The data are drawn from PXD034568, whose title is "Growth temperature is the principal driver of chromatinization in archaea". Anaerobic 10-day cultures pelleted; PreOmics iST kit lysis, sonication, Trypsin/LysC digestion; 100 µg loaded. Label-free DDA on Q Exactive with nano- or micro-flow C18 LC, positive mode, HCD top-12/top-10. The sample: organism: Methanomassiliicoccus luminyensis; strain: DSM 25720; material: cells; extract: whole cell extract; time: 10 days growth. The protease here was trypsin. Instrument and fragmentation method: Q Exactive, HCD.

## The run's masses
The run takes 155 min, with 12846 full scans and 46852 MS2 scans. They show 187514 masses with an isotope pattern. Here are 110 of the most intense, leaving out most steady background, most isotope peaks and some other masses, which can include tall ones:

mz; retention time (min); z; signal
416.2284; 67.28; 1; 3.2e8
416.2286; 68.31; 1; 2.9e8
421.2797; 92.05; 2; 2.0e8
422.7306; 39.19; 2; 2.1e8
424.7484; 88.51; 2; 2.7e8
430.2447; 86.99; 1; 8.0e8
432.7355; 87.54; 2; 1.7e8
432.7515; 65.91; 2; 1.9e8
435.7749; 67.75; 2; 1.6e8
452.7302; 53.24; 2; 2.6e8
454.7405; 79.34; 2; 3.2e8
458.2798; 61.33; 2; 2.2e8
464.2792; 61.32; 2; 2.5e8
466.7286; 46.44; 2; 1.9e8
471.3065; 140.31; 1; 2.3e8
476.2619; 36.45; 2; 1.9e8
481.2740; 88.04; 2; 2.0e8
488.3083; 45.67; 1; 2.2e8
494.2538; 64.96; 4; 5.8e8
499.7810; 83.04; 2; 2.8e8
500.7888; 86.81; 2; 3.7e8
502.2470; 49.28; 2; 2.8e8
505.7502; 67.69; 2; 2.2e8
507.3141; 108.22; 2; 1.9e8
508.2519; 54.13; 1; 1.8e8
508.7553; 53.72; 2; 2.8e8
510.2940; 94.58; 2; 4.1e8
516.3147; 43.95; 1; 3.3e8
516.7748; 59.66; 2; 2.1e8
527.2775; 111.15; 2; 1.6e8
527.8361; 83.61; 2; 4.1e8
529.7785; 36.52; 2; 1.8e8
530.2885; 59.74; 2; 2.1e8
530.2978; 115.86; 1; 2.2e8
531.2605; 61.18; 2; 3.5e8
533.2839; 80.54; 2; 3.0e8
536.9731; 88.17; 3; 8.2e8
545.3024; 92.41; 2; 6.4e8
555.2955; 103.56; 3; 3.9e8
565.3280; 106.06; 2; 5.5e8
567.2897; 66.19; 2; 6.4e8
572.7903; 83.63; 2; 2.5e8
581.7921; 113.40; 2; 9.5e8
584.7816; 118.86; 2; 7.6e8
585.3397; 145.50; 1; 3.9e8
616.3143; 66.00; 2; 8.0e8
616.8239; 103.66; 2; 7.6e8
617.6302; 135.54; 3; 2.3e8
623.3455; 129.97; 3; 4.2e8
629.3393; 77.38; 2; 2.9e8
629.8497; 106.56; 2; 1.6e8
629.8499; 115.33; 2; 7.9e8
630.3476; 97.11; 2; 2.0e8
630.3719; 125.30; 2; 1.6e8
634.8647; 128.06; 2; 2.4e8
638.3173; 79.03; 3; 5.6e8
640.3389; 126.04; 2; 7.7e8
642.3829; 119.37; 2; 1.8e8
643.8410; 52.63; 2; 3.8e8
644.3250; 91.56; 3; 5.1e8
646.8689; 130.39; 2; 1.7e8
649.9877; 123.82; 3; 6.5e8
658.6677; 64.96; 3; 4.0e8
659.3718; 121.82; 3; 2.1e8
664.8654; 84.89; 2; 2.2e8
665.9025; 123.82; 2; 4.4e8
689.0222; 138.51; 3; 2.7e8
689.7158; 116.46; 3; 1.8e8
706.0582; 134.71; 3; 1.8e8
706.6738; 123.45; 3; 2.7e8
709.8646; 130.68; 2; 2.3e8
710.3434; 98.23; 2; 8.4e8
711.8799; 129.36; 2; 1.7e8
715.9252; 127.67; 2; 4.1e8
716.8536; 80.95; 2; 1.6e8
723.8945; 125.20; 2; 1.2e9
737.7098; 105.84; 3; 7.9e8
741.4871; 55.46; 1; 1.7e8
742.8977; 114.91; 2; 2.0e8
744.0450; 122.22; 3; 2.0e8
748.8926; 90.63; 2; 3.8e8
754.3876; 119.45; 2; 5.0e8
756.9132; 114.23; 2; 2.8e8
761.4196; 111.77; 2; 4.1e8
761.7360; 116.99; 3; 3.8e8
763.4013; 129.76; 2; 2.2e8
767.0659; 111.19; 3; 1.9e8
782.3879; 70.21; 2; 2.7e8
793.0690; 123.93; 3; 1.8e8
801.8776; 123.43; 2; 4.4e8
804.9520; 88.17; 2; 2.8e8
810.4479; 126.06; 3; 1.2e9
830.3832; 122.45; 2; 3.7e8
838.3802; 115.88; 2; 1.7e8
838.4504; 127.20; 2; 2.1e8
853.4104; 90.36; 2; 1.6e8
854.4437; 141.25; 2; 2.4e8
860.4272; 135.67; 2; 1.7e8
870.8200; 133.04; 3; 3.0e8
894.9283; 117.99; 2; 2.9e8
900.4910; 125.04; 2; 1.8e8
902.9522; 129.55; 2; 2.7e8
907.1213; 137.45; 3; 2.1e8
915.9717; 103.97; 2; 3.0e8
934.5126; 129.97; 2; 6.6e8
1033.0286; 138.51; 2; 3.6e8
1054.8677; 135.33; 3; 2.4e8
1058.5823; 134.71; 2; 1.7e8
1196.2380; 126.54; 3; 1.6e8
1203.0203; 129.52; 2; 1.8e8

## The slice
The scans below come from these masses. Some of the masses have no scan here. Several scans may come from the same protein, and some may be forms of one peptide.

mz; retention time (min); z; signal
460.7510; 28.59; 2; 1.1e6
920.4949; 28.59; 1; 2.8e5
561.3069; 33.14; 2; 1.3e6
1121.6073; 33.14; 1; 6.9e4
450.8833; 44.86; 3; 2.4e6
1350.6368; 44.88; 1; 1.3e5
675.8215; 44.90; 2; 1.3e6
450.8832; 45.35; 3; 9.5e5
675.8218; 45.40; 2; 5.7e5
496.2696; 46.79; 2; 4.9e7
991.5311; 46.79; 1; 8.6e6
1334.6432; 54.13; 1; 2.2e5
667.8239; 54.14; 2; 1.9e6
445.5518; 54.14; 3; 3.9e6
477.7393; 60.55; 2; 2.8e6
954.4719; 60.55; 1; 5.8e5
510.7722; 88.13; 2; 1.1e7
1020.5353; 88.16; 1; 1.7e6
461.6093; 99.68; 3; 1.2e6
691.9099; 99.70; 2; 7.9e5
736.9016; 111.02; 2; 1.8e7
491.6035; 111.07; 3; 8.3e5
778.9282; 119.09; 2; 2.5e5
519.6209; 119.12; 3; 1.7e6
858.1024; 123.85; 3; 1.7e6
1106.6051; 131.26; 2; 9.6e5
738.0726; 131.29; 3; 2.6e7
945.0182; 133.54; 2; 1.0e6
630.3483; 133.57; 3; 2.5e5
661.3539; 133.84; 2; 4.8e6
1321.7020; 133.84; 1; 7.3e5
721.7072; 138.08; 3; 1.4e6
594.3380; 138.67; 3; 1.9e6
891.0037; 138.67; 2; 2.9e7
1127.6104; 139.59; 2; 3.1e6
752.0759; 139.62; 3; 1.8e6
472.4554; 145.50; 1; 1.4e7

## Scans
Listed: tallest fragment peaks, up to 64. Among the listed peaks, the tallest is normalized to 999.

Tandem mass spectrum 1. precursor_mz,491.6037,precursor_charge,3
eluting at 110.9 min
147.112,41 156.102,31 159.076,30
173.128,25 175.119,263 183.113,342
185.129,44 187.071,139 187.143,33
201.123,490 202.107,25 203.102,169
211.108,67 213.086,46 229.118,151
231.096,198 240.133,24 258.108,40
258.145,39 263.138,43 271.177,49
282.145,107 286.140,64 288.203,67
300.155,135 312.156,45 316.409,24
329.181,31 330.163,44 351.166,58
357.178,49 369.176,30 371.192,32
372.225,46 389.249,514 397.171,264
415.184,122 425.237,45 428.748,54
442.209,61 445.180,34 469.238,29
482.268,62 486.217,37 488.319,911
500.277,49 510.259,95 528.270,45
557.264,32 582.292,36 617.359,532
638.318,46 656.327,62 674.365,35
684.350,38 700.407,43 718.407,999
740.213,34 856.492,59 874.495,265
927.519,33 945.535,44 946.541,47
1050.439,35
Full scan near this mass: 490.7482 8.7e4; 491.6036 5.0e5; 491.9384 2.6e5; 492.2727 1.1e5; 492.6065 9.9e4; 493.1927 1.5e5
Putative peptide: EVADIAGVTEVTIR
Probability: 0.99
Protein: Transcription initiation factor IIB (tfb, R9TBU2, Methanomassiliicoccus intestinalis)
Peak assignments: 718.407 [y6+]; 488.319 [y4+]; 617.359 [y5+]; 389.249 [y3+]; 201.123 [a2+]; 874.495 [y8+]; 397.171 [b4-H2O+]; 175.119 [y1+]; 231.096 [int(TE)]; 203.102 [int(TE-CO)]; 229.118 [b2+]; 187.071 [int(AD)]; 300.155 [b3+]; 415.184 [b4+]; 282.145 [b3-H2O+]; 510.259 [b5-H2O+]; 288.203 [y2+]; 211.108 [b2-H2O+]; 286.140 [int(VAD)]; 656.327 [b7+]; 856.492 [y8-H2O+]; 428.748 [y8-H2O++]; 357.178 [int(DIAG)]; 271.177 [y2-NH3+]; 946.541 [y9+ iso1]; 638.318 [b7-H2O+]; 372.225 [y3-NH3+]; 213.086 [int(TE-H2O)]; 312.156 [int(VTE-H2O)]; 528.270 [b5+]; 185.129 [int(IA)]; 945.535 [y9+]; 330.163 [int(VTE)]; 700.407 [y6-H2O+]; 258.145 [int(GVT)]; 927.519 [y9-H2O+]; 371.192 [int(ADIA)]; 329.181 [int(AGVT)]; 159.076 [int(AD-CO)]; 240.133 [int(GVT-H2O)]

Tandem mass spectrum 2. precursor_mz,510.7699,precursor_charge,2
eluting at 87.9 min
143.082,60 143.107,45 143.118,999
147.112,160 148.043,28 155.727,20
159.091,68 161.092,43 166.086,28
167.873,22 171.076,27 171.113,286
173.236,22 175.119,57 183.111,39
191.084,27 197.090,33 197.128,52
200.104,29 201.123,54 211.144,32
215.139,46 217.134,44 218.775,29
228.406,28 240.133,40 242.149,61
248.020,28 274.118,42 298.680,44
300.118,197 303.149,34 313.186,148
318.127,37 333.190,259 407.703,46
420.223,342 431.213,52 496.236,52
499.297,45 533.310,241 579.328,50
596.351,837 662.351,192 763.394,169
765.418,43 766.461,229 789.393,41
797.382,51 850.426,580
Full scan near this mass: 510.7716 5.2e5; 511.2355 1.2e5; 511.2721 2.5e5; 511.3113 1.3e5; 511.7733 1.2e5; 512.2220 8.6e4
Putative peptide: GLSTEISWK
Probability: 0.99
Protein: Transcription initiation factor IIB (tfb, R9TBU2, Methanomassiliicoccus intestinalis)
Peak assignments: 143.118 [a2+]; 850.426 [y7+]; 420.223 [y3+]; 171.113 [b2+]; 333.190 [y2+]; 533.310 [y4+]; 300.118 [int(STE-H2O)]; 662.351 [y5+]; 763.394 [y6+]; 147.112 [y1+]; 159.091 [Imm-W]; 201.123 [int(LS)]; 431.213 [int(LSTE)]; 274.118 [int(SW)]; 240.133 [b3-H2O+]; 183.111 [int(LS-H2O)]; 318.127 [int(STE)]

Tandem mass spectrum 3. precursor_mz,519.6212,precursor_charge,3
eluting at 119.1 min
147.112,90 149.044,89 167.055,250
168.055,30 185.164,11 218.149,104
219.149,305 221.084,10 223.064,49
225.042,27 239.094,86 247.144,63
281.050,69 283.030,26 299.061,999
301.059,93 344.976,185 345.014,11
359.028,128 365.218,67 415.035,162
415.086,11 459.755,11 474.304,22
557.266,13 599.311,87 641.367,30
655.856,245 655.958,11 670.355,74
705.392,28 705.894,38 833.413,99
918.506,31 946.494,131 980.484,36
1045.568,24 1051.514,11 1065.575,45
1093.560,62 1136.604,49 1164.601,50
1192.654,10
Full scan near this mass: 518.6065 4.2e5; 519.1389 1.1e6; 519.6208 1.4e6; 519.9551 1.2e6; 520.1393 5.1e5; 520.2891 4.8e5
Putative peptide: FVIADRVDYLFAK
Probability: 0.99
Protein: 7-carboxy-7-deazaguanine synthase (queE, R9T6U3, Methanomassiliicoccus intestinalis)
Peak assignments: 219.149 [a2+]; 655.856 [y11++]; 218.149 [y2+]; 147.112 [y1+]; 599.311 [y10++]; 670.355 [b11++]; 365.218 [y3+]; 247.144 [b2+]; 705.894 [y12++ iso1]; 641.367 [y5+]; 705.392 [y12++]

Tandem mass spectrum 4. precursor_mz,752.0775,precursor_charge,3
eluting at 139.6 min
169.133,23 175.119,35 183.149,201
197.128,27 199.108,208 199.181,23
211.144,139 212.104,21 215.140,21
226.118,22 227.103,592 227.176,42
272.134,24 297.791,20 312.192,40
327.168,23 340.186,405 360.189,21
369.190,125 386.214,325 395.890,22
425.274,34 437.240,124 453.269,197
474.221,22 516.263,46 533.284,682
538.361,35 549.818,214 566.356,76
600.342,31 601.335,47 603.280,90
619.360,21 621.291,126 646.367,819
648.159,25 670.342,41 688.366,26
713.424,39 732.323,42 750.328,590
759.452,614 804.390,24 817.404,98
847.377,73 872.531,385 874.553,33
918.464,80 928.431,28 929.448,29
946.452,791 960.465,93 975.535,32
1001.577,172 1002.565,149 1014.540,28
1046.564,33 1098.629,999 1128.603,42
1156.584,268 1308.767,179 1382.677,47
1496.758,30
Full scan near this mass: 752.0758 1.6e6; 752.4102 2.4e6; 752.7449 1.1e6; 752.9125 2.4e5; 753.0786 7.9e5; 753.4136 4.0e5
Putative peptide: (+42.01)-STDKFEPVPLPEILIFPNR
Probability: 0.99
Protein: McrD (methyl-coenzyme M reductase operon protein D) (mcrD, A0AAT8XUI9, Methanomassiliicoccus luminyensis)
Peak assignments: 1098.629 [y9+]; 646.367 [y5+]; 946.452 [b8+]; 533.284 [y4+]; 759.452 [y6+]; 227.103 [int(EP)]; 750.328 [b6+]; 340.186 [int(LPE)]; 872.531 [y7+]; 386.214 [y3+]; 1156.584 [b10+]; 549.818 [y9++]; 199.108 [int(EP-CO)]; 183.149 [int(PL-CO)]; 453.269 [int(LPEI)]; 1308.767 [y11+]; 1001.577 [y8+]; 211.144 [int(PL)]; 621.291 [b5+]; 369.190 [y3-NH3+]; 437.240 [int(PLPE)]; 603.280 [b5-H2O+]; 566.356 [int(PEILI)]; 847.377 [b7+]; 1382.677 [b12+]; 516.263 [y4-NH3+]; 732.323 [b6-H2O+]; 227.176 [int(IL)]; 713.424 [int(PEILIF)]; 175.119 [y1+]; 928.431 [b8-H2O+]; 197.128 [int(PV)]; 272.134 [y2-NH3+]; 199.181 [int(IL-CO)]; 169.133 [int(PV-CO)]; 474.221 [b4+]; 212.104 [int(PN)]

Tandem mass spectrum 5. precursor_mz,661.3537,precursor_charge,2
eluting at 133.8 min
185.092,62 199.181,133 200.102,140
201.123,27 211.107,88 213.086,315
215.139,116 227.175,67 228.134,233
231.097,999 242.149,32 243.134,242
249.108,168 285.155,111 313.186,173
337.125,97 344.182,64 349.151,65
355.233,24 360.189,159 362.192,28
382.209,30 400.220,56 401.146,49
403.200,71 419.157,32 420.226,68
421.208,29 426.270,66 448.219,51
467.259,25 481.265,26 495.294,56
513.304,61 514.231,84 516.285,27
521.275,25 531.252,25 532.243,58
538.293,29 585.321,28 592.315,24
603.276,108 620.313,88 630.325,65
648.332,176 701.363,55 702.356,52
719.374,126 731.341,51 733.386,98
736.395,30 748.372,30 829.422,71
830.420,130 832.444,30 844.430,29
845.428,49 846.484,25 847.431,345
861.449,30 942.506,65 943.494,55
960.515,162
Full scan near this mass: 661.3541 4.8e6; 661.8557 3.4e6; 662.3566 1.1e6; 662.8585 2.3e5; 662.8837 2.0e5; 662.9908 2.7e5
Putative peptide: VQGYSLAQLIET
Probability: 0.99
Protein: S-adenosylmethionine decarboxylase (MMINT_08460, R9TA26, Methanomassiliicoccus intestinalis)
Peak assignments: 231.097 [y2-H2O+]; 847.431 [b8+]; 243.134 [int(IE)]; 228.134 [b2+]; 648.332 [b6+]; 313.186 [int(LAQ)]; 249.108 [y2+]; 960.515 [b9+]; 200.102 [int(AQ)]; 199.181 [int(LI-CO)]; 719.374 [b7+]; 215.139 [int(IE-CO)]; 285.155 [b3+]; 211.107 [b2-NH3+]; 829.422 [b8-H2O+]; 420.226 [a4+]; 227.175 [int(LI)]; 426.270 [int(LAQL)]; 349.151 [int(QGY)]; 942.506 [b9-H2O+]; 630.325 [b6-H2O+]; 344.182 [y3-H2O+]; 400.220 [int(SLAQ)]; 701.363 [b7-H2O+]; 943.494 [b9-NH3+]; 448.219 [b4+]; 242.149 [int(QL)]; 421.208 [int(GYSL)]; 585.321 [y5-H2O+]; 362.192 [y3+]; 201.123 [int(SL)]; 355.233 [int(QLI)]

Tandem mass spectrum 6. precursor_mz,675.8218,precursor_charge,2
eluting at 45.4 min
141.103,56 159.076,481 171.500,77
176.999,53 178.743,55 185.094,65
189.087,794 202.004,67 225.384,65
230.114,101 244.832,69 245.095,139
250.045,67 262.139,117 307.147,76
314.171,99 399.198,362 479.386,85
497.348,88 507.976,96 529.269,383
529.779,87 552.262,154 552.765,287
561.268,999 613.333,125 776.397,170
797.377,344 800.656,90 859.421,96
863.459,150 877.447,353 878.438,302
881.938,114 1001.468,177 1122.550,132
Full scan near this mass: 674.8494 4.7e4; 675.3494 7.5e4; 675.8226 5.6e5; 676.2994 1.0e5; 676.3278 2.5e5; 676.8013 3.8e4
Putative peptide: TGAPM(+15.99)TYTIHDK
Probability: 0.99
Protein: Transcription initiation factor IIB (tfb, R9TBU2, Methanomassiliicoccus intestinalis)
Peak assignments: 561.268 [y9++]; 159.076 [b2+]; 529.269 [y9-CH4SO++]; 399.198 [y3+]; 877.447 [y7+]; 776.397 [y6+]; 552.262 [y9-H2O++]; 245.095 [int(PM(+15.99))]; 613.333 [y5+]; 262.139 [y2+]; 230.114 [b3+]; 859.421 [y7-H2O+]

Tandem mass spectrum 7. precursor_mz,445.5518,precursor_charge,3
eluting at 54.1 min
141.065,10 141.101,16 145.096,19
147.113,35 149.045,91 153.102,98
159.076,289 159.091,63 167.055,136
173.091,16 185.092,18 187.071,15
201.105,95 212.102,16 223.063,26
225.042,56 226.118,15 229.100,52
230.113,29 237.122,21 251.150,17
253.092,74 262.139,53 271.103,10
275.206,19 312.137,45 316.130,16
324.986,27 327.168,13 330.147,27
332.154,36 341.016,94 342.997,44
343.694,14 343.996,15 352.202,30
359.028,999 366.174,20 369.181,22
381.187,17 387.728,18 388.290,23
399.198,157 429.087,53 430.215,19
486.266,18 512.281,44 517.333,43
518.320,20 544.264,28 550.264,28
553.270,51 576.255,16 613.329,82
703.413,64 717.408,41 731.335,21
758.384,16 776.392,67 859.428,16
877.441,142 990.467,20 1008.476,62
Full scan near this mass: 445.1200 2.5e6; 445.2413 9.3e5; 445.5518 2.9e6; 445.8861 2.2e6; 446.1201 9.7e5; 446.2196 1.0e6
Relative to scan 6, the neutral mass is about 16.00 Da lighter. Recurring here: that scan's b2+, b3+, y2+, y3+, y5+, y6+ and y7+. Moved by the same mass, divided by the ion's charge: that scan's y9++ to 553.270.
Putative peptide: TGAPMTYTIHDK
Probability: 0.99
Protein: Transcription initiation factor IIB (tfb, R9TBU2, Methanomassiliicoccus intestinalis)
Peak assignments: 159.076 [b2+]; 399.198 [y3+]; 877.441 [y7+]; 613.329 [y5+]; 776.392 [y6+]; 1008.476 [y8+]; 262.139 [y2+]; 553.270 [y9++]; 312.137 [int(PMT-H2O)]; 512.281 [y4+]; 147.113 [y1+]; 230.113 [b3+]; 544.264 [y9-H2O++]; 330.147 [int(PMT)]; 369.181 [y9+++]; 990.467 [y8-H2O+]; 366.174 [int(IHD)]; 430.215 [y7-H2O++]; 381.187 [y3-H2O+]; 859.428 [y7-H2O+]; 212.102 [b3-H2O+]; 758.384 [y6-H2O+]; 226.118 [int(GAP)]; 327.168 [b4+]; 141.065 [b2-H2O+]

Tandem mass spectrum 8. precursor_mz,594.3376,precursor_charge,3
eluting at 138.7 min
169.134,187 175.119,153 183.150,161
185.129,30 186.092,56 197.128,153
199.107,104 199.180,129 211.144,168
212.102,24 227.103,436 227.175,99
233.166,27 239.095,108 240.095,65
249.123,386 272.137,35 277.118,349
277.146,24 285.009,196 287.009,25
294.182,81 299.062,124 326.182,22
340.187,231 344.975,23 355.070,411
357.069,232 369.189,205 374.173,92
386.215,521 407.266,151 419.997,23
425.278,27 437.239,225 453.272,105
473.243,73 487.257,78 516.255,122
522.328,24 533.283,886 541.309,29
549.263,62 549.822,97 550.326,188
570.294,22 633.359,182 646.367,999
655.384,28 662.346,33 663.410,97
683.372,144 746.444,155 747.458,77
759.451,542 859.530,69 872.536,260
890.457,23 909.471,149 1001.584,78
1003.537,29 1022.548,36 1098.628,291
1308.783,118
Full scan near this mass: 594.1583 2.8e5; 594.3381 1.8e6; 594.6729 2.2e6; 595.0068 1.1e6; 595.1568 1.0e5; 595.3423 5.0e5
Compared with scan 4, this peptide measures about 473.22 Da lighter. The peaks in common include scan 4's y4+, y5+, y6+, y7+, y8+, y9+, y9++ and y11+. Moved by the same mass: scan 4's b8+ to 473.243 (b4+ here), b10+ to 683.372 (b6+ here), b12+ to 909.471 (b8+ here).
Putative peptide: FEPVPLPEILIFPNR
Probability: 0.99
Protein: McrD (methyl-coenzyme M reductase operon protein D) (mcrD, A0AAT8XUI9, Methanomassiliicoccus luminyensis)
Peak assignments: 646.367 [y5+]; 533.283 [y4+]; 759.451 [y6+]; 386.215 [y3+]; 227.103 [int(EP)]; 249.123 [a2+]; 277.118 [b2+]; 1098.628 [y9+]; 872.536 [y7+]; 340.187 [int(LPE)]; 437.239 [int(PLPE)]; 369.189 [y3-NH3+]; 550.326 [int(PLPEI)]; 169.134 [int(PV-CO)]; 633.359 [int(PVPLPE)]; 211.144 [int(PL)]; 183.150 [int(PL-CO)]; 175.119 [y1+]; 197.128 [int(PV)]; 407.266 [int(PVPL)]; 909.471 [b8+]; 683.372 [b6+]; 199.180 [int(IL-CO)]; 516.255 [y4-NH3+]; 1308.783 [y11+]; 453.272 [int(LPEI)]; 199.107 [int(EP-CO)]; 227.175 [int(IL)]; 663.410 [int(PLPEIL)]; 549.822 [y9++]; 374.173 [b3+]; 294.182 [int(PVP)]; 1001.584 [y8+]; 473.243 [b4+]; 1022.548 [b9+]; 272.137 [y2-NH3+]; 541.309 [y9-NH3++]; 655.384 [a6+]; 212.102 [int(PN)]; 570.294 [b5+]

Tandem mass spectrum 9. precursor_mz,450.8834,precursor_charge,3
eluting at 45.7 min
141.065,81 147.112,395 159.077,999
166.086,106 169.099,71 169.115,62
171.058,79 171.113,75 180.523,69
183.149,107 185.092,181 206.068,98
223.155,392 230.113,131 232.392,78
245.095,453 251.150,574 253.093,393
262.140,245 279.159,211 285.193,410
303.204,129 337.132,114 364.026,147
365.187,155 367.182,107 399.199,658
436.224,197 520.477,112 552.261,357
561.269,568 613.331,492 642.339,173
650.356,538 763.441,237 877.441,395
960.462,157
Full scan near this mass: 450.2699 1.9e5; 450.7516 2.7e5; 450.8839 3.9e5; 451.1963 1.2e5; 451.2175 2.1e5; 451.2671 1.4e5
Same neutral mass as scan 6, in a different charge state and at about the same time. The peaks in common include scan 6's b2+, b3+, y2+, y3+, y5+, y7+ and y9++.
Putative peptide: TGAPM(+15.99)TYTIHDK
Probability: 0.99
Protein: Transcription initiation factor IIB (tfb, R9TBU2, Methanomassiliicoccus intestinalis)
Peak assignments: 159.077 [b2+]; 399.199 [y3+]; 251.150 [int(IH)]; 561.269 [y9++]; 613.331 [y5+]; 245.095 [int(PM(+15.99))]; 877.441 [y7+]; 147.112 [y1+]; 253.093 [int(HD)]; 223.155 [int(IH-CO)]; 552.261 [y9-H2O++]; 262.140 [y2+]; 230.113 [b3+]; 141.065 [b2-H2O+]; 169.099 [int(AP)]

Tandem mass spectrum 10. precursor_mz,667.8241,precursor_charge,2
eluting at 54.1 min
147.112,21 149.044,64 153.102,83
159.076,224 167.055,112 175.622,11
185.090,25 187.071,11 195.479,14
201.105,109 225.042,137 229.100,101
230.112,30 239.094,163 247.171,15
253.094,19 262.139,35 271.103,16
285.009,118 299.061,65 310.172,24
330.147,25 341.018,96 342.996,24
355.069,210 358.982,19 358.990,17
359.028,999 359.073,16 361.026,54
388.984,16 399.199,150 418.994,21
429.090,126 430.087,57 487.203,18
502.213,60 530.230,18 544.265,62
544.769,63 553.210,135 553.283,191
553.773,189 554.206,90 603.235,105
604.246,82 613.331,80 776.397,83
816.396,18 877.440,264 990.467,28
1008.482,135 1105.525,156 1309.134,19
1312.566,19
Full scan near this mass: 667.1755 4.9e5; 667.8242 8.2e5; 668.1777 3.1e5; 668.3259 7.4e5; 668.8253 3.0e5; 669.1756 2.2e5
Same neutral mass as scan 7, at another charge and at about the same time. Recurring here: scan 7's b3+, y1+, y2+, y3+, y5+, y6+, y7+ and y8+.
Putative peptide: TGAPMTYTIHDK
Probability: 0.99
Protein: Transcription initiation factor IIB (tfb, R9TBU2, Methanomassiliicoccus intestinalis)
Peak assignments: 877.440 [y7+]; 159.076 [b2+]; 1105.525 [y9+]; 399.199 [y3+]; 1008.482 [y8+]; 776.397 [y6+]; 613.331 [y5+]; 544.769 [y9-H2O++ iso1]; 544.265 [y9-H2O++]; 262.139 [y2+]; 230.112 [b3+]; 990.467 [y8-H2O+]; 330.147 [int(PMT)]; 147.112 [y1+]

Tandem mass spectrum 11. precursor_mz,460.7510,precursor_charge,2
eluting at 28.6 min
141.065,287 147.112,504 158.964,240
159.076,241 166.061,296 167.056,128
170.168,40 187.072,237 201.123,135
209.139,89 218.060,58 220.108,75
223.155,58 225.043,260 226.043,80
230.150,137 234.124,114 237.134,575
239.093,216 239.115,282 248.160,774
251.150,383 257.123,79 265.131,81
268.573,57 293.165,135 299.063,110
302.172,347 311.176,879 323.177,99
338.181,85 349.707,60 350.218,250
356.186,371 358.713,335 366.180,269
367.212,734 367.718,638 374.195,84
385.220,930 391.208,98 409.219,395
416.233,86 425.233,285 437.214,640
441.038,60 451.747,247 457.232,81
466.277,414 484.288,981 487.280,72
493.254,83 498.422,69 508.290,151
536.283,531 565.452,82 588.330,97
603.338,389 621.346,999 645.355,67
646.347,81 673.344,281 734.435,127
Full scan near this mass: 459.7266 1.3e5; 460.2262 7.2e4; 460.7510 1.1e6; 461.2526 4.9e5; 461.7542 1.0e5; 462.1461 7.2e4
Putative peptide: ADLHVHTK
Probability: 0.99
Protein: PHP domain protein (MMINT_07790, U5Q580, Methanomassiliicoccus intestinalis)
Peak assignments: 621.346 [y5+]; 484.288 [y4+]; 385.220 [y3+]; 311.176 [y5++]; 248.160 [y2+]; 367.212 [y3-H2O+]; 437.214 [b4+]; 367.718 [y6++]; 237.134 [int(HV)]; 536.283 [b5+]; 147.112 [y1+]; 466.277 [y4-H2O+]; 409.219 [a4+]; 603.338 [y5-H2O+]; 251.150 [int(LH)]; 302.172 [y5-H2O++]; 358.713 [y6-H2O++]; 425.233 [y7++]; 239.115 [int(HT)]; 673.344 [b6+]; 366.180 [int(DLH)]; 350.218 [int(LHV)]; 451.747 [precursor-H2O++]; 159.076 [a2+]; 187.072 [b2+]; 508.290 [a5+]; 230.150 [y2-H2O+]; 734.435 [y6+]; 209.139 [int(HV-CO)]; 338.181 [int(VHT)]; 374.195 [int(HVH)]; 487.280 [int(LHVH)]; 223.155 [int(LH-CO)]

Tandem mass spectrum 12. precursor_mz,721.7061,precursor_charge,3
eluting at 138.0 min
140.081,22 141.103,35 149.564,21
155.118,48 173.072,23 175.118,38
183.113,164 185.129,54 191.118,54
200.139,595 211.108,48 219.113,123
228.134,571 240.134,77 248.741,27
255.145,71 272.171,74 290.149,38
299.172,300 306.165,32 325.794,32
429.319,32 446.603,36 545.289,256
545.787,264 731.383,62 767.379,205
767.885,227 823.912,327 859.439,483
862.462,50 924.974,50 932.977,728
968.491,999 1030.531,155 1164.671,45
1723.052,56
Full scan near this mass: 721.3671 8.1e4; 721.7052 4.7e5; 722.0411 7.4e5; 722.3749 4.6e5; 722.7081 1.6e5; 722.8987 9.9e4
Putative peptide: NLAFALSELDRMASAMGLPR
Probability: 0.90
Protein: Transcription initiation factor IIB (tfb, R9TBU2, Methanomassiliicoccus intestinalis)
Peak assignments: 968.491 [y18++]; 932.977 [y17++]; 200.139 [a2+]; 228.134 [b2+]; 859.439 [y16++]; 823.912 [y15++]; 299.172 [b3+]; 545.787 [y10++ iso1]; 545.289 [y10++]; 767.885 [y14++ iso1]; 767.379 [y14++]; 219.113 [int(AF)]; 272.171 [y2+]; 255.145 [y2-NH3+]; 731.383 [y7+]; 191.118 [int(AF-CO)]; 185.129 [int(LA)]; 211.108 [b2-NH3+]; 175.118 [y1+]; 290.149 [int(AFA)]

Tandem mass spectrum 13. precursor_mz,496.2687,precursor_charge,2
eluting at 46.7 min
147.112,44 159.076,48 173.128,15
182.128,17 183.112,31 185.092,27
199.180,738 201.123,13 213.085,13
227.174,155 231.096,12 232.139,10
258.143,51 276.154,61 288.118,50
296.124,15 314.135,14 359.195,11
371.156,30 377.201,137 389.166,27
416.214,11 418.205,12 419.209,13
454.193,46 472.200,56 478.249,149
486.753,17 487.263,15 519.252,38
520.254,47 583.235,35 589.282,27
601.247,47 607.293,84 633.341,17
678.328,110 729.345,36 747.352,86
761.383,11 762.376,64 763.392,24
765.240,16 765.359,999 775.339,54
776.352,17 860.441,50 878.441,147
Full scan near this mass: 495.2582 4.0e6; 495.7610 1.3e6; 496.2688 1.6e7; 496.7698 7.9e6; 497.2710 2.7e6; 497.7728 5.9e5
Putative peptide: LLSAETTEK
Probability: 0.99
Protein: McrD (methyl-coenzyme M reductase operon protein D) (mcrD, A0AAT8XUI9, Methanomassiliicoccus luminyensis)
Peak assignments: 765.359 [y7+]; 199.180 [a2+]; 227.174 [b2+]; 478.249 [y4+]; 878.441 [y8+]; 377.201 [y3+]; 678.328 [y6+]; 747.352 [y7-H2O+]; 607.293 [y5+]; 276.154 [y2+]; 258.143 [y2-H2O+]; 288.118 [int(SAE)]; 159.076 [int(SA)]; 147.112 [y1+]; 183.112 [int(LS-H2O)]; 589.282 [y5-H2O+]; 389.166 [int(SAET)]; 173.128 [int(LS-CO)]; 487.263 [precursor-H2O++]; 213.085 [int(ET-H2O)]; 201.123 [int(LS)]; 231.096 [int(ET)]; 359.195 [y3-H2O+]

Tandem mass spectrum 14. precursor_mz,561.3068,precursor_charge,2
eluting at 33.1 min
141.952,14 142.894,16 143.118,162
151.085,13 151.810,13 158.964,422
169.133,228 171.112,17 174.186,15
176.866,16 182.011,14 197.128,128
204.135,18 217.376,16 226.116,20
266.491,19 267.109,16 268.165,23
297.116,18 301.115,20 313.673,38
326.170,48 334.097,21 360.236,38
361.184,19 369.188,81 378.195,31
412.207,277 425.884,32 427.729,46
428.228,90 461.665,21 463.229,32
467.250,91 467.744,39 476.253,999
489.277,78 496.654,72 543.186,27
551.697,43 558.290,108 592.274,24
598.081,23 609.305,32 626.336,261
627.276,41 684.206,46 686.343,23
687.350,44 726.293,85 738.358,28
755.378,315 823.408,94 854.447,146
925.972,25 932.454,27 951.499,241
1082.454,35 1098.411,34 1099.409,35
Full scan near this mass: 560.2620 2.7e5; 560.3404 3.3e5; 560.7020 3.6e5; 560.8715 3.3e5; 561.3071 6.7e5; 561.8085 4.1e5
Putative peptide: GLPVEHEGRK
Probability: 0.90
Protein: McrD (methyl-coenzyme M reductase operon protein D) (mcrD, A0AAT8XUI9, Methanomassiliicoccus luminyensis)
Peak assignments: 476.253 [y8++]; 755.378 [y6+]; 626.336 [y5+]; 951.499 [y8+]; 169.133 [int(PV-CO)]; 143.118 [a2+]; 854.447 [y7+]; 197.128 [int(PV)]; 467.250 [y8-H2O++]; 369.188 [y6-H2O++]; 489.277 [y4+]; 326.170 [int(PVE)]; 427.729 [y7++]; 467.744 [y8-NH3++]; 313.673 [y5++]; 360.236 [y3+]; 609.305 [y5-NH3+]; 463.229 [int(PVEH)]; 378.195 [y6++]; 738.358 [y6-NH3+]; 592.274 [int(PVEHE)]; 268.165 [b3+]; 171.112 [b2+]; 267.109 [int(EH)]

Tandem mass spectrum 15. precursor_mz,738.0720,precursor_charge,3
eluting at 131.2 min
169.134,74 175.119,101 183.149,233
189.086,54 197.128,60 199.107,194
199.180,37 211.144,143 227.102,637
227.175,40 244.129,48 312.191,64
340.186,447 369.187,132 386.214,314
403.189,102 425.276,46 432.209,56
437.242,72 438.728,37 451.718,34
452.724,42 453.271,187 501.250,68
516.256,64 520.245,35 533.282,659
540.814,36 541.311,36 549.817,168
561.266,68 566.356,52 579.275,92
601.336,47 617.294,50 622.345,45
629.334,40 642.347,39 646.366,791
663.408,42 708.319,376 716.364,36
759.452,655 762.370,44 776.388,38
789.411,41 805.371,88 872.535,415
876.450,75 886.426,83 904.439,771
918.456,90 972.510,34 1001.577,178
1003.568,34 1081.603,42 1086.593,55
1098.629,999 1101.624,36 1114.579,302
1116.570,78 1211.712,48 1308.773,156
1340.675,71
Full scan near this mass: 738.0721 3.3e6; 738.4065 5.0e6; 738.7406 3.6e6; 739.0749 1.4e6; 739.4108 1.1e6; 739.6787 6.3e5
Relative to scan 4, this peptide measures about 42.02 Da lighter. Recurring here: scan 4's y4+, y5+, y6+, y7+, y8+, y9+, y9++ and y11+. Shifted by that mass: scan 4's b4+ to 432.209, b5+ to 579.275, b6+ to 708.319, b7+ to 805.371, b8+ to 904.439.
Putative peptide: STDKFEPVPLPEILIFPNR
Probability: 0.99
Protein: McrD (methyl-coenzyme M reductase operon protein D) (mcrD, A0AAT8XUI9, Methanomassiliicoccus luminyensis)
Peak assignments: 1098.629 [y9+]; 646.366 [y5+]; 904.439 [b8+]; 533.282 [y4+]; 759.452 [y6+]; 227.102 [int(EP)]; 340.186 [int(LPE)]; 872.535 [y7+]; 708.319 [b6+]; 386.214 [y3+]; 1114.579 [b10+]; 183.149 [int(PL-CO)]; 199.107 [int(EP-CO)]; 453.271 [int(LPEI)]; 1001.577 [y8+]; 549.817 [y9++]; 1308.773 [y11+]; 211.144 [int(PL)]; 369.187 [y3-NH3+]; 403.189 [b7++]; 175.119 [y1+]; 579.275 [b5+]; 805.371 [b7+]; 886.426 [b8-H2O+]; 876.450 [a8+]; 169.134 [int(PV-CO)]; 437.242 [int(PLPE)]; 1340.675 [b12+]; 561.266 [b5-H2O+]; 501.250 [b9++]; 516.256 [y4-NH3+]; 197.128 [int(PV)]; 432.209 [b4+]; 189.086 [b2+]; 566.356 [int(PEILI)]; 244.129 [int(DK)]; 1211.712 [y10+]; 452.724 [b8++]; 663.408 [int(PLPEIL)]; 1081.603 [y9-NH3+]; 227.175 [int(IL)]; 629.334 [y5-NH3+]; 199.180 [int(IL-CO)]; 541.311 [y9-H2O++ iso1]; 540.814 [y9-H2O++]

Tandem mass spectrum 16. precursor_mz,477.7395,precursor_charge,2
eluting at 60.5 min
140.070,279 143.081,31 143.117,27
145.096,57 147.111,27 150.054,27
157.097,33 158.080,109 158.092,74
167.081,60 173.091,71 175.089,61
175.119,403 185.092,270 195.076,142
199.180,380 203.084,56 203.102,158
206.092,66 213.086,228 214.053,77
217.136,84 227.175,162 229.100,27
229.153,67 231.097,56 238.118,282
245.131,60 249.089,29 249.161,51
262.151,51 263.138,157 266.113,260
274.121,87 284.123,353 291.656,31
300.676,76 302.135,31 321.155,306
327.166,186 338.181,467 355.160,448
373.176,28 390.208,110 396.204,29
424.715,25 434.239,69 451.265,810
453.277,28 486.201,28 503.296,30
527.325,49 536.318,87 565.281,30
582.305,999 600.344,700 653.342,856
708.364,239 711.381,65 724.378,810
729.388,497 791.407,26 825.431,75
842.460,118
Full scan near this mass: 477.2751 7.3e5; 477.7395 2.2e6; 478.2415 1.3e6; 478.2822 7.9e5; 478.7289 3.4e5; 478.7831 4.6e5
Putative peptide: ETAAMIYR
Probability: 0.99
Protein: Transcription initiation factor IIB (tfb, R9TBU2, Methanomassiliicoccus intestinalis)
Peak assignments: 582.305 [y4+]; 653.342 [y5+]; 724.378 [y6+]; 451.265 [y3+]; 338.181 [y2+]; 355.160 [b4-H2O+]; 175.119 [y1+]; 284.123 [b3-H2O+]; 321.155 [y2-NH3+]; 213.086 [b2-H2O+]; 203.102 [a2+]; 274.121 [int(AAM)]; 217.136 [int(MI-CO)]; 825.431 [y7+]; 158.092 [y1-NH3+]; 173.091 [int(TA)]; 434.239 [y3-NH3+]; 175.089 [int(AM-CO)]; 245.131 [int(MI)]; 145.096 [int(TA-CO)]; 203.084 [int(AM)]; 231.097 [b2+]; 143.081 [int(AA)]; 302.135 [b3+]; 291.656 [y4++]; 565.281 [y4-NH3+]; 486.201 [b5-H2O+]

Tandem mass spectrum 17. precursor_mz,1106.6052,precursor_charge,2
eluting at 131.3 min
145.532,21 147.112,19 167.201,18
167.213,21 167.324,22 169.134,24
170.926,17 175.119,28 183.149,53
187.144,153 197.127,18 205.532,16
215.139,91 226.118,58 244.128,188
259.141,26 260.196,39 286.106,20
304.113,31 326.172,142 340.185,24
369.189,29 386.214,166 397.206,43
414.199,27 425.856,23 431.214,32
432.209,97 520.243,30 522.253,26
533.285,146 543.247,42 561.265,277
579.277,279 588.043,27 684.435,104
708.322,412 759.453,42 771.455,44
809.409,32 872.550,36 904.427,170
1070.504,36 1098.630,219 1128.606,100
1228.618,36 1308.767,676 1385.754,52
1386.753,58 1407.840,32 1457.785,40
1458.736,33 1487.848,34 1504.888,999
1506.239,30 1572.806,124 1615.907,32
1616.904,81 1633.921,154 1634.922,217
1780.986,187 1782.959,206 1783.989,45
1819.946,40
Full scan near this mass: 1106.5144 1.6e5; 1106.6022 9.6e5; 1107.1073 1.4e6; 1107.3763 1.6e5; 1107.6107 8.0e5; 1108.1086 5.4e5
The same neutral mass as scan 15, at another charge and at about the same time. Recurring here: scan 15's b8+, y1+, y3+, y4+, y6+, y7+, y9+ and y11+.
Putative peptide: STDKFEPVPLPEILIFPNR
Probability: 0.99
Protein: McrD (methyl-coenzyme M reductase operon protein D) (mcrD, A0AAT8XUI9, Methanomassiliicoccus luminyensis)
Peak assignments: 1504.888 [y13+]; 1308.767 [y11+]; 708.322 [b6+]; 579.277 [b5+]; 561.265 [b5-H2O+]; 1098.630 [y9+]; 1634.922 [y14+ iso1]; 244.128 [int(DK)]; 1780.986 [y15+]; 904.427 [b8+]; 386.214 [y3+]; 1633.921 [y14+]; 533.285 [y4+]; 326.172 [int(EPV)]; 432.209 [b4+]; 1616.904 [y14-NH3+]; 759.453 [y6+]; 872.550 [y7+]; 1487.848 [y13-NH3+]; 1615.907 [y14-H2O+]; 1407.840 [y12+]; 304.113 [b3+]; 520.243 [int(DKFE)]; 369.189 [y3-NH3+]; 175.119 [y1+]; 414.199 [b4-H2O+]; 340.185 [int(LPE)]; 169.134 [int(PV-CO)]; 286.106 [b3-H2O+]; 197.127 [int(PV)]

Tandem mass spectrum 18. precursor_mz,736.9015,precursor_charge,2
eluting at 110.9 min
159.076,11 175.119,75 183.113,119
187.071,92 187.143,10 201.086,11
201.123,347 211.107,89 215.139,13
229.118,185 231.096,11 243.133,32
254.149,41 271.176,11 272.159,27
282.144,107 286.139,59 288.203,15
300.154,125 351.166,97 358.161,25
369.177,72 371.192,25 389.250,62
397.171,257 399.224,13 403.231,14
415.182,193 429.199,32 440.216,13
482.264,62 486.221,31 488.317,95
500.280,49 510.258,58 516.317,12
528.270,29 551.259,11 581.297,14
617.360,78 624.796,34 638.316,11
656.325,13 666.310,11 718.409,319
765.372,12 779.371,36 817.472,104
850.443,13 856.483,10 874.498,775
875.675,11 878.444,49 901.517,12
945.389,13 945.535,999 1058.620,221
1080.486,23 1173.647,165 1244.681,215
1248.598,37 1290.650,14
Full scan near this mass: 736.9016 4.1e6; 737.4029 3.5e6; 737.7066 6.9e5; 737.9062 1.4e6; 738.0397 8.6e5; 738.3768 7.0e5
Same neutral mass as scan 1, at another charge and at about the same time. Recurring here: scan 1's y1+, y2+, y3+, y4+, y5+, y6+, y8+ and y9+.
Putative peptide: EVADIAGVTEVTIR
Probability: 0.99
Protein: Transcription initiation factor IIB (tfb, R9TBU2, Methanomassiliicoccus intestinalis)
Peak assignments: 945.535 [y9+]; 874.498 [y8+]; 201.123 [a2+]; 718.409 [y6+]; 397.171 [b4-H2O+]; 1058.620 [y10+]; 1244.681 [y12+]; 415.182 [b4+]; 229.118 [b2+]; 1173.647 [y11+]; 300.154 [b3+]; 282.144 [b3-H2O+]; 817.472 [y7+]; 488.317 [y4+]; 187.071 [int(AD)]; 211.107 [b2-H2O+]; 617.360 [y5+]; 175.119 [y1+]; 389.250 [y3+]; 286.139 [int(VAD)]; 510.258 [b5-H2O+]; 528.270 [b5+]; 272.159 [a3+]; 371.192 [int(ADIA)]; 288.203 [y2+]; 581.297 [b6-H2O+]; 215.139 [int(TI)]; 399.224 [int(VADI)]; 656.325 [b7+]; 231.096 [int(TE)]; 159.076 [int(AD-CO)]; 271.176 [y2-NH3+]; 638.316 [b7-H2O+]; 856.483 [y8-H2O+]; 187.143 [int(TI-CO)]

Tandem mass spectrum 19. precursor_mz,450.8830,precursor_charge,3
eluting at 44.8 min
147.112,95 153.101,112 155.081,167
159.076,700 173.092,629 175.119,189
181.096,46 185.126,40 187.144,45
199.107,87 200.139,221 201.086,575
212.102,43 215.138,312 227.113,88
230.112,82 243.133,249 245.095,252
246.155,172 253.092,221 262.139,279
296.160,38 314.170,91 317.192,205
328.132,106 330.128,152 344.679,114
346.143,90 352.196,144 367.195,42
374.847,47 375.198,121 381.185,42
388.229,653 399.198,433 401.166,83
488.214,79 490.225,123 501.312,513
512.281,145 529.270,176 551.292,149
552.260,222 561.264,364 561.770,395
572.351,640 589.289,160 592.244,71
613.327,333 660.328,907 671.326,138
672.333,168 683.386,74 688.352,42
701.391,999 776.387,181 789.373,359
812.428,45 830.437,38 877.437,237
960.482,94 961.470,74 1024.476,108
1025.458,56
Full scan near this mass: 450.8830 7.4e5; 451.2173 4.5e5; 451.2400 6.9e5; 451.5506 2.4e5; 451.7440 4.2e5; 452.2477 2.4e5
Same precursor as scan 9. The peaks in common include scan 9's b2+, b3+, y1+, y2+, y3+, y5+, y7+ and y9++.
Putative peptide: TGAPM(+15.99)TYTIHDK
Probability: 0.99
Protein: Transcription initiation factor IIB (tfb, R9TBU2, Methanomassiliicoccus intestinalis)
Peak assignments: 159.076 [b2+]; 399.198 [y3+]; 561.770 [y9++ iso1]; 561.264 [y9++]; 613.327 [y5+]; 262.139 [y2+]; 877.437 [y7+]; 552.260 [y9-H2O++]; 776.387 [y6+]; 529.270 [y9-CH4SO++]; 512.281 [y4+]; 352.196 [int(TIH)]; 1024.476 [y8+]; 328.132 [int(PM(+15.99)T-H2O)]; 147.112 [y1+]; 346.143 [int(PM(+15.99)T)]; 230.112 [b3+]; 212.102 [b3-H2O+]; 381.185 [y3-H2O+]

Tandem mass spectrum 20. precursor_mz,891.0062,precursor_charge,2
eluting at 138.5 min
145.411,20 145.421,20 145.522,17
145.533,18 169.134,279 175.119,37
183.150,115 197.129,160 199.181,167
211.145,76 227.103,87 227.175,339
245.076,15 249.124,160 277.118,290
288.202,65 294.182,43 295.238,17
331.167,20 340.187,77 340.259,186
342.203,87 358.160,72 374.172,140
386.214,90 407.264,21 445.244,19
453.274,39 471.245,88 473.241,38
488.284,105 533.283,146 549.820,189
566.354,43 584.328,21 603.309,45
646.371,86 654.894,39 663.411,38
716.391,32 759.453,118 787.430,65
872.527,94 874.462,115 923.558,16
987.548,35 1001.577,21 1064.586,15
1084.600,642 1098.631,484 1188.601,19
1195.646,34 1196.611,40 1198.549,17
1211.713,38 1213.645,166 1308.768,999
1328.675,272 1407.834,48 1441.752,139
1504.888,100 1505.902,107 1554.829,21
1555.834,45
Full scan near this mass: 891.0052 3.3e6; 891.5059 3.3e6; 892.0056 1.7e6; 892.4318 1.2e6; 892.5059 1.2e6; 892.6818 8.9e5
Same neutral mass as scan 8, in a different charge state and at about the same time. Recurring here: that scan's y4+, y5+, y6+, y7+, y8+, y9+, y9++ and y11+.
Putative peptide: FEPVPLPEILIFPNR
Probability: 0.99
Protein: McrD (methyl-coenzyme M reductase operon protein D) (mcrD, A0AAT8XUI9, Methanomassiliicoccus luminyensis)
Peak assignments: 1308.768 [y11+]; 1098.631 [y9+]; 227.175 [int(IL)]; 277.118 [b2+]; 169.134 [int(PV-CO)]; 549.820 [y9++]; 340.259 [int(ILI)]; 199.181 [int(IL-CO)]; 249.124 [a2+]; 197.129 [int(PV)]; 533.283 [y4+]; 374.172 [b3+]; 759.453 [y6+]; 183.150 [int(PL-CO)]; 1505.902 [y13+ iso1]; 1504.888 [y13+]; 872.527 [y7+]; 386.214 [y3+]; 227.103 [int(EP)]; 646.371 [y5+]; 340.187 [int(LPE)]; 211.145 [int(PL)]; 1407.834 [y12+]; 294.182 [int(PVP)]; 566.354 [int(PEILI)]; 654.894 [y11++]; 453.274 [int(LPEI)]; 1211.713 [y10+]; 663.411 [int(PLPEIL)]; 473.241 [b4+]; 175.119 [y1+]; 1001.577 [y8+]; 407.264 [int(PVPL)]; 445.244 [a4+]

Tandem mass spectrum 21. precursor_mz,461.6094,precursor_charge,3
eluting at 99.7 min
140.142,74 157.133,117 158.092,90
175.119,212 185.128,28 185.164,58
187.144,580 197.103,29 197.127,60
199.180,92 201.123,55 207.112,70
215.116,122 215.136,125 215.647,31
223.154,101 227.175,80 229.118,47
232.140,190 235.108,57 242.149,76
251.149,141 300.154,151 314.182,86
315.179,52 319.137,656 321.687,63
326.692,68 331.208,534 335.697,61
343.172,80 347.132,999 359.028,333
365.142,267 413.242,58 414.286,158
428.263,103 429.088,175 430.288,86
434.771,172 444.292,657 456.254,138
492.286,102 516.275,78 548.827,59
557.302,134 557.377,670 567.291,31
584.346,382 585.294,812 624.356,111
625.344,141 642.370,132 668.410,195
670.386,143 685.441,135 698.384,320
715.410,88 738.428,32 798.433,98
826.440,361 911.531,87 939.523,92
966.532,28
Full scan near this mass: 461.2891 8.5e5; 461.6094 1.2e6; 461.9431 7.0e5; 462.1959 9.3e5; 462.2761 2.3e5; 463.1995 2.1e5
Putative peptide: GREIELQLLVGR
Probability: 0.99
Protein: McrD (methyl-coenzyme M reductase operon protein D) (mcrD, A0AAT8XUI9, Methanomassiliicoccus luminyensis)
Peak assignments: 585.294 [b5+]; 557.377 [y5+]; 444.292 [y4+]; 331.208 [y3+]; 826.440 [b7+]; 698.384 [b6+]; 175.119 [y1+]; 668.410 [y6-NH3+]; 232.140 [y2+]; 670.386 [a6+]; 456.254 [b4+]; 557.302 [a5+]; 215.116 [y2-NH3+]; 428.263 [a4+]; 199.180 [int(LL-CO)]; 939.523 [b8+]; 158.092 [y1-NH3+]; 911.531 [a8+]; 314.182 [y3-NH3+]; 343.172 [b3+]; 227.175 [int(LL)]; 242.149 [int(LQ)]; 315.179 [a3+]; 567.291 [b5-H2O+]; 197.103 [b2-NH3+]

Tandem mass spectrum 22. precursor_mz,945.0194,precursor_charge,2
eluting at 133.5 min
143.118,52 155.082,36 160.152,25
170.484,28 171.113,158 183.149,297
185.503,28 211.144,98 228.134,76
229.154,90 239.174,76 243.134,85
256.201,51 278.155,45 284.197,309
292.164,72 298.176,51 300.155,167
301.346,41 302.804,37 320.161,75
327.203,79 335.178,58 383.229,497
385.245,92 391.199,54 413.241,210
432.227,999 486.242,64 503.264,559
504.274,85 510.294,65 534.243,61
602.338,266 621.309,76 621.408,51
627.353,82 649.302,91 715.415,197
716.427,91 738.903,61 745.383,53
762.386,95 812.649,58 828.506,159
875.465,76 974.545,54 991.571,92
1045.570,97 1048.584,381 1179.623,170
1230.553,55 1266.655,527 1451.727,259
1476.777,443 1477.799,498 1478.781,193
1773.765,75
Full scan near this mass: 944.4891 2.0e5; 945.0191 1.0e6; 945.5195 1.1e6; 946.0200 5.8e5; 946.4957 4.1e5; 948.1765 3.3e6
Putative peptide: LGLEPLSMGYIIVAPGMK
Probability: 0.99
Protein: Geranylgeranylglyceryl phosphate synthase (MMINT_05980, R9T4W1, Methanomassiliicoccus intestinalis)
Peak assignments: 432.227 [y4+]; 503.264 [y5+]; 1266.655 [y12+]; 1476.777 [y14+]; 1048.584 [y10+]; 284.197 [b3+]; 183.149 [int(PL-CO)]; 602.338 [y6+]; 413.241 [b4+]; 715.415 [y7+]; 1179.623 [y11+]; 300.155 [int(GLE)]; 828.506 [y8+]; 171.113 [b2+]; 211.144 [int(PL)]; 385.245 [a4+]; 991.571 [y9+]; 649.302 [int(PLSMGY)]; 243.134 [int(LE)]; 510.294 [b5+]; 486.242 [y5-NH3+]; 738.903 [y14++]; 335.178 [y3+]; 974.545 [y9-NH3+]; 143.118 [a2+]; 256.201 [a3+]; 298.176 [int(PLS)]; 278.155 [y2+]; 155.082 [int(PG)]

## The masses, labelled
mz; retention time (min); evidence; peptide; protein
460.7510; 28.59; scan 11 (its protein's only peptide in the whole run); ADLHVHTK; PHP domain protein (U5Q580) (rests on one peptide)
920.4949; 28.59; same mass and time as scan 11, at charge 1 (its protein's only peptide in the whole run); ADLHVHTK; PHP domain protein (U5Q580) (rests on one peptide)
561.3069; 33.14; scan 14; GLPVEHEGRK; mcrD
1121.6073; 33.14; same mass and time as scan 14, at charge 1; GLPVEHEGRK; mcrD
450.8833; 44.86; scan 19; TGAPM(+15.99)TYTIHDK; tfb
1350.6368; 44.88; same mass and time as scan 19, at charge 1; TGAPM(+15.99)TYTIHDK; tfb
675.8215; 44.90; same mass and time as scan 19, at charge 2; TGAPM(+15.99)TYTIHDK; tfb
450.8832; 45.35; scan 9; TGAPM(+15.99)TYTIHDK; tfb
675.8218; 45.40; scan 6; TGAPM(+15.99)TYTIHDK; tfb
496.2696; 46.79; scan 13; LLSAETTEK; mcrD
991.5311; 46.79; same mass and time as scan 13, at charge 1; LLSAETTEK; mcrD
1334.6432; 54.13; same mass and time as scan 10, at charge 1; TGAPMTYTIHDK; tfb
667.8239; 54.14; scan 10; TGAPMTYTIHDK; tfb
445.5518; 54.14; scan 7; TGAPMTYTIHDK; tfb
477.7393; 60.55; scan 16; ETAAMIYR; tfb
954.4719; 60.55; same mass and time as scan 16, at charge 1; ETAAMIYR; tfb
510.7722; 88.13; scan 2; GLSTEISWK; tfb
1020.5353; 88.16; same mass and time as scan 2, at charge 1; GLSTEISWK; tfb
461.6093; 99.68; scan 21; GREIELQLLVGR; mcrD
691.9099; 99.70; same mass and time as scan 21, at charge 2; GREIELQLLVGR; mcrD
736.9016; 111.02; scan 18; EVADIAGVTEVTIR; tfb
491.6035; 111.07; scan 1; EVADIAGVTEVTIR; tfb
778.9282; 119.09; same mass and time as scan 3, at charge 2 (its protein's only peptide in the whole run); FVIADRVDYLFAK; queE (rests on one peptide)
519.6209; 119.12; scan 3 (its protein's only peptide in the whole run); FVIADRVDYLFAK; queE (rests on one peptide)
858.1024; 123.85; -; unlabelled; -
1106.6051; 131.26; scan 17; STDKFEPVPLPEILIFPNR; mcrD
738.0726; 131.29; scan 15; STDKFEPVPLPEILIFPNR; mcrD
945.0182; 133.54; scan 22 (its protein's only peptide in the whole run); LGLEPLSMGYIIVAPGMK; Geranylgeranylglyceryl phosphate synthase (R9T4W1) (rests on one peptide)
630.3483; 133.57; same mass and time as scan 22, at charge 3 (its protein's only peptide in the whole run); LGLEPLSMGYIIVAPGMK; Geranylgeranylglyceryl phosphate synthase (R9T4W1) (rests on one peptide)
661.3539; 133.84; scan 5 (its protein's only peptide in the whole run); VQGYSLAQLIET; S-adenosylmethionine decarboxylase (R9TA26) (rests on one peptide)
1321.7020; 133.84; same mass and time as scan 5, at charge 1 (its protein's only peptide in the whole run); VQGYSLAQLIET; S-adenosylmethionine decarboxylase (R9TA26) (rests on one peptide)
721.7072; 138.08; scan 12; NLAFALSELDRMASAMGLPR; tfb
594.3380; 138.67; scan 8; FEPVPLPEILIFPNR; mcrD
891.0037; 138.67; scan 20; FEPVPLPEILIFPNR; mcrD
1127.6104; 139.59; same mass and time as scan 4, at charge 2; (+42.01)-STDKFEPVPLPEILIFPNR; mcrD
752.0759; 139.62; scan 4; (+42.01)-STDKFEPVPLPEILIFPNR; mcrD
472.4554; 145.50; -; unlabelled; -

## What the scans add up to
- Scans 1, 2, 6, 7, 9, 10, 12, 16, 18 and 19: 5 peptides of Transcription initiation factor IIB (tfb, R9TBU2, Methanomassiliicoccus intestinalis). These scans cover residues 65-85, 121-140, 144-151 and 281-294 of its 310 residues.
- Scans 4, 8, 13, 14, 15, 17, 20 and 21: 5 peptides of McrD (methyl-coenzyme M reductase operon protein D) (mcrD, A0AAT8XUI9, Methanomassiliicoccus luminyensis). These scans cover residues 2-29, 61-70 and 76-87 of its 139 residues.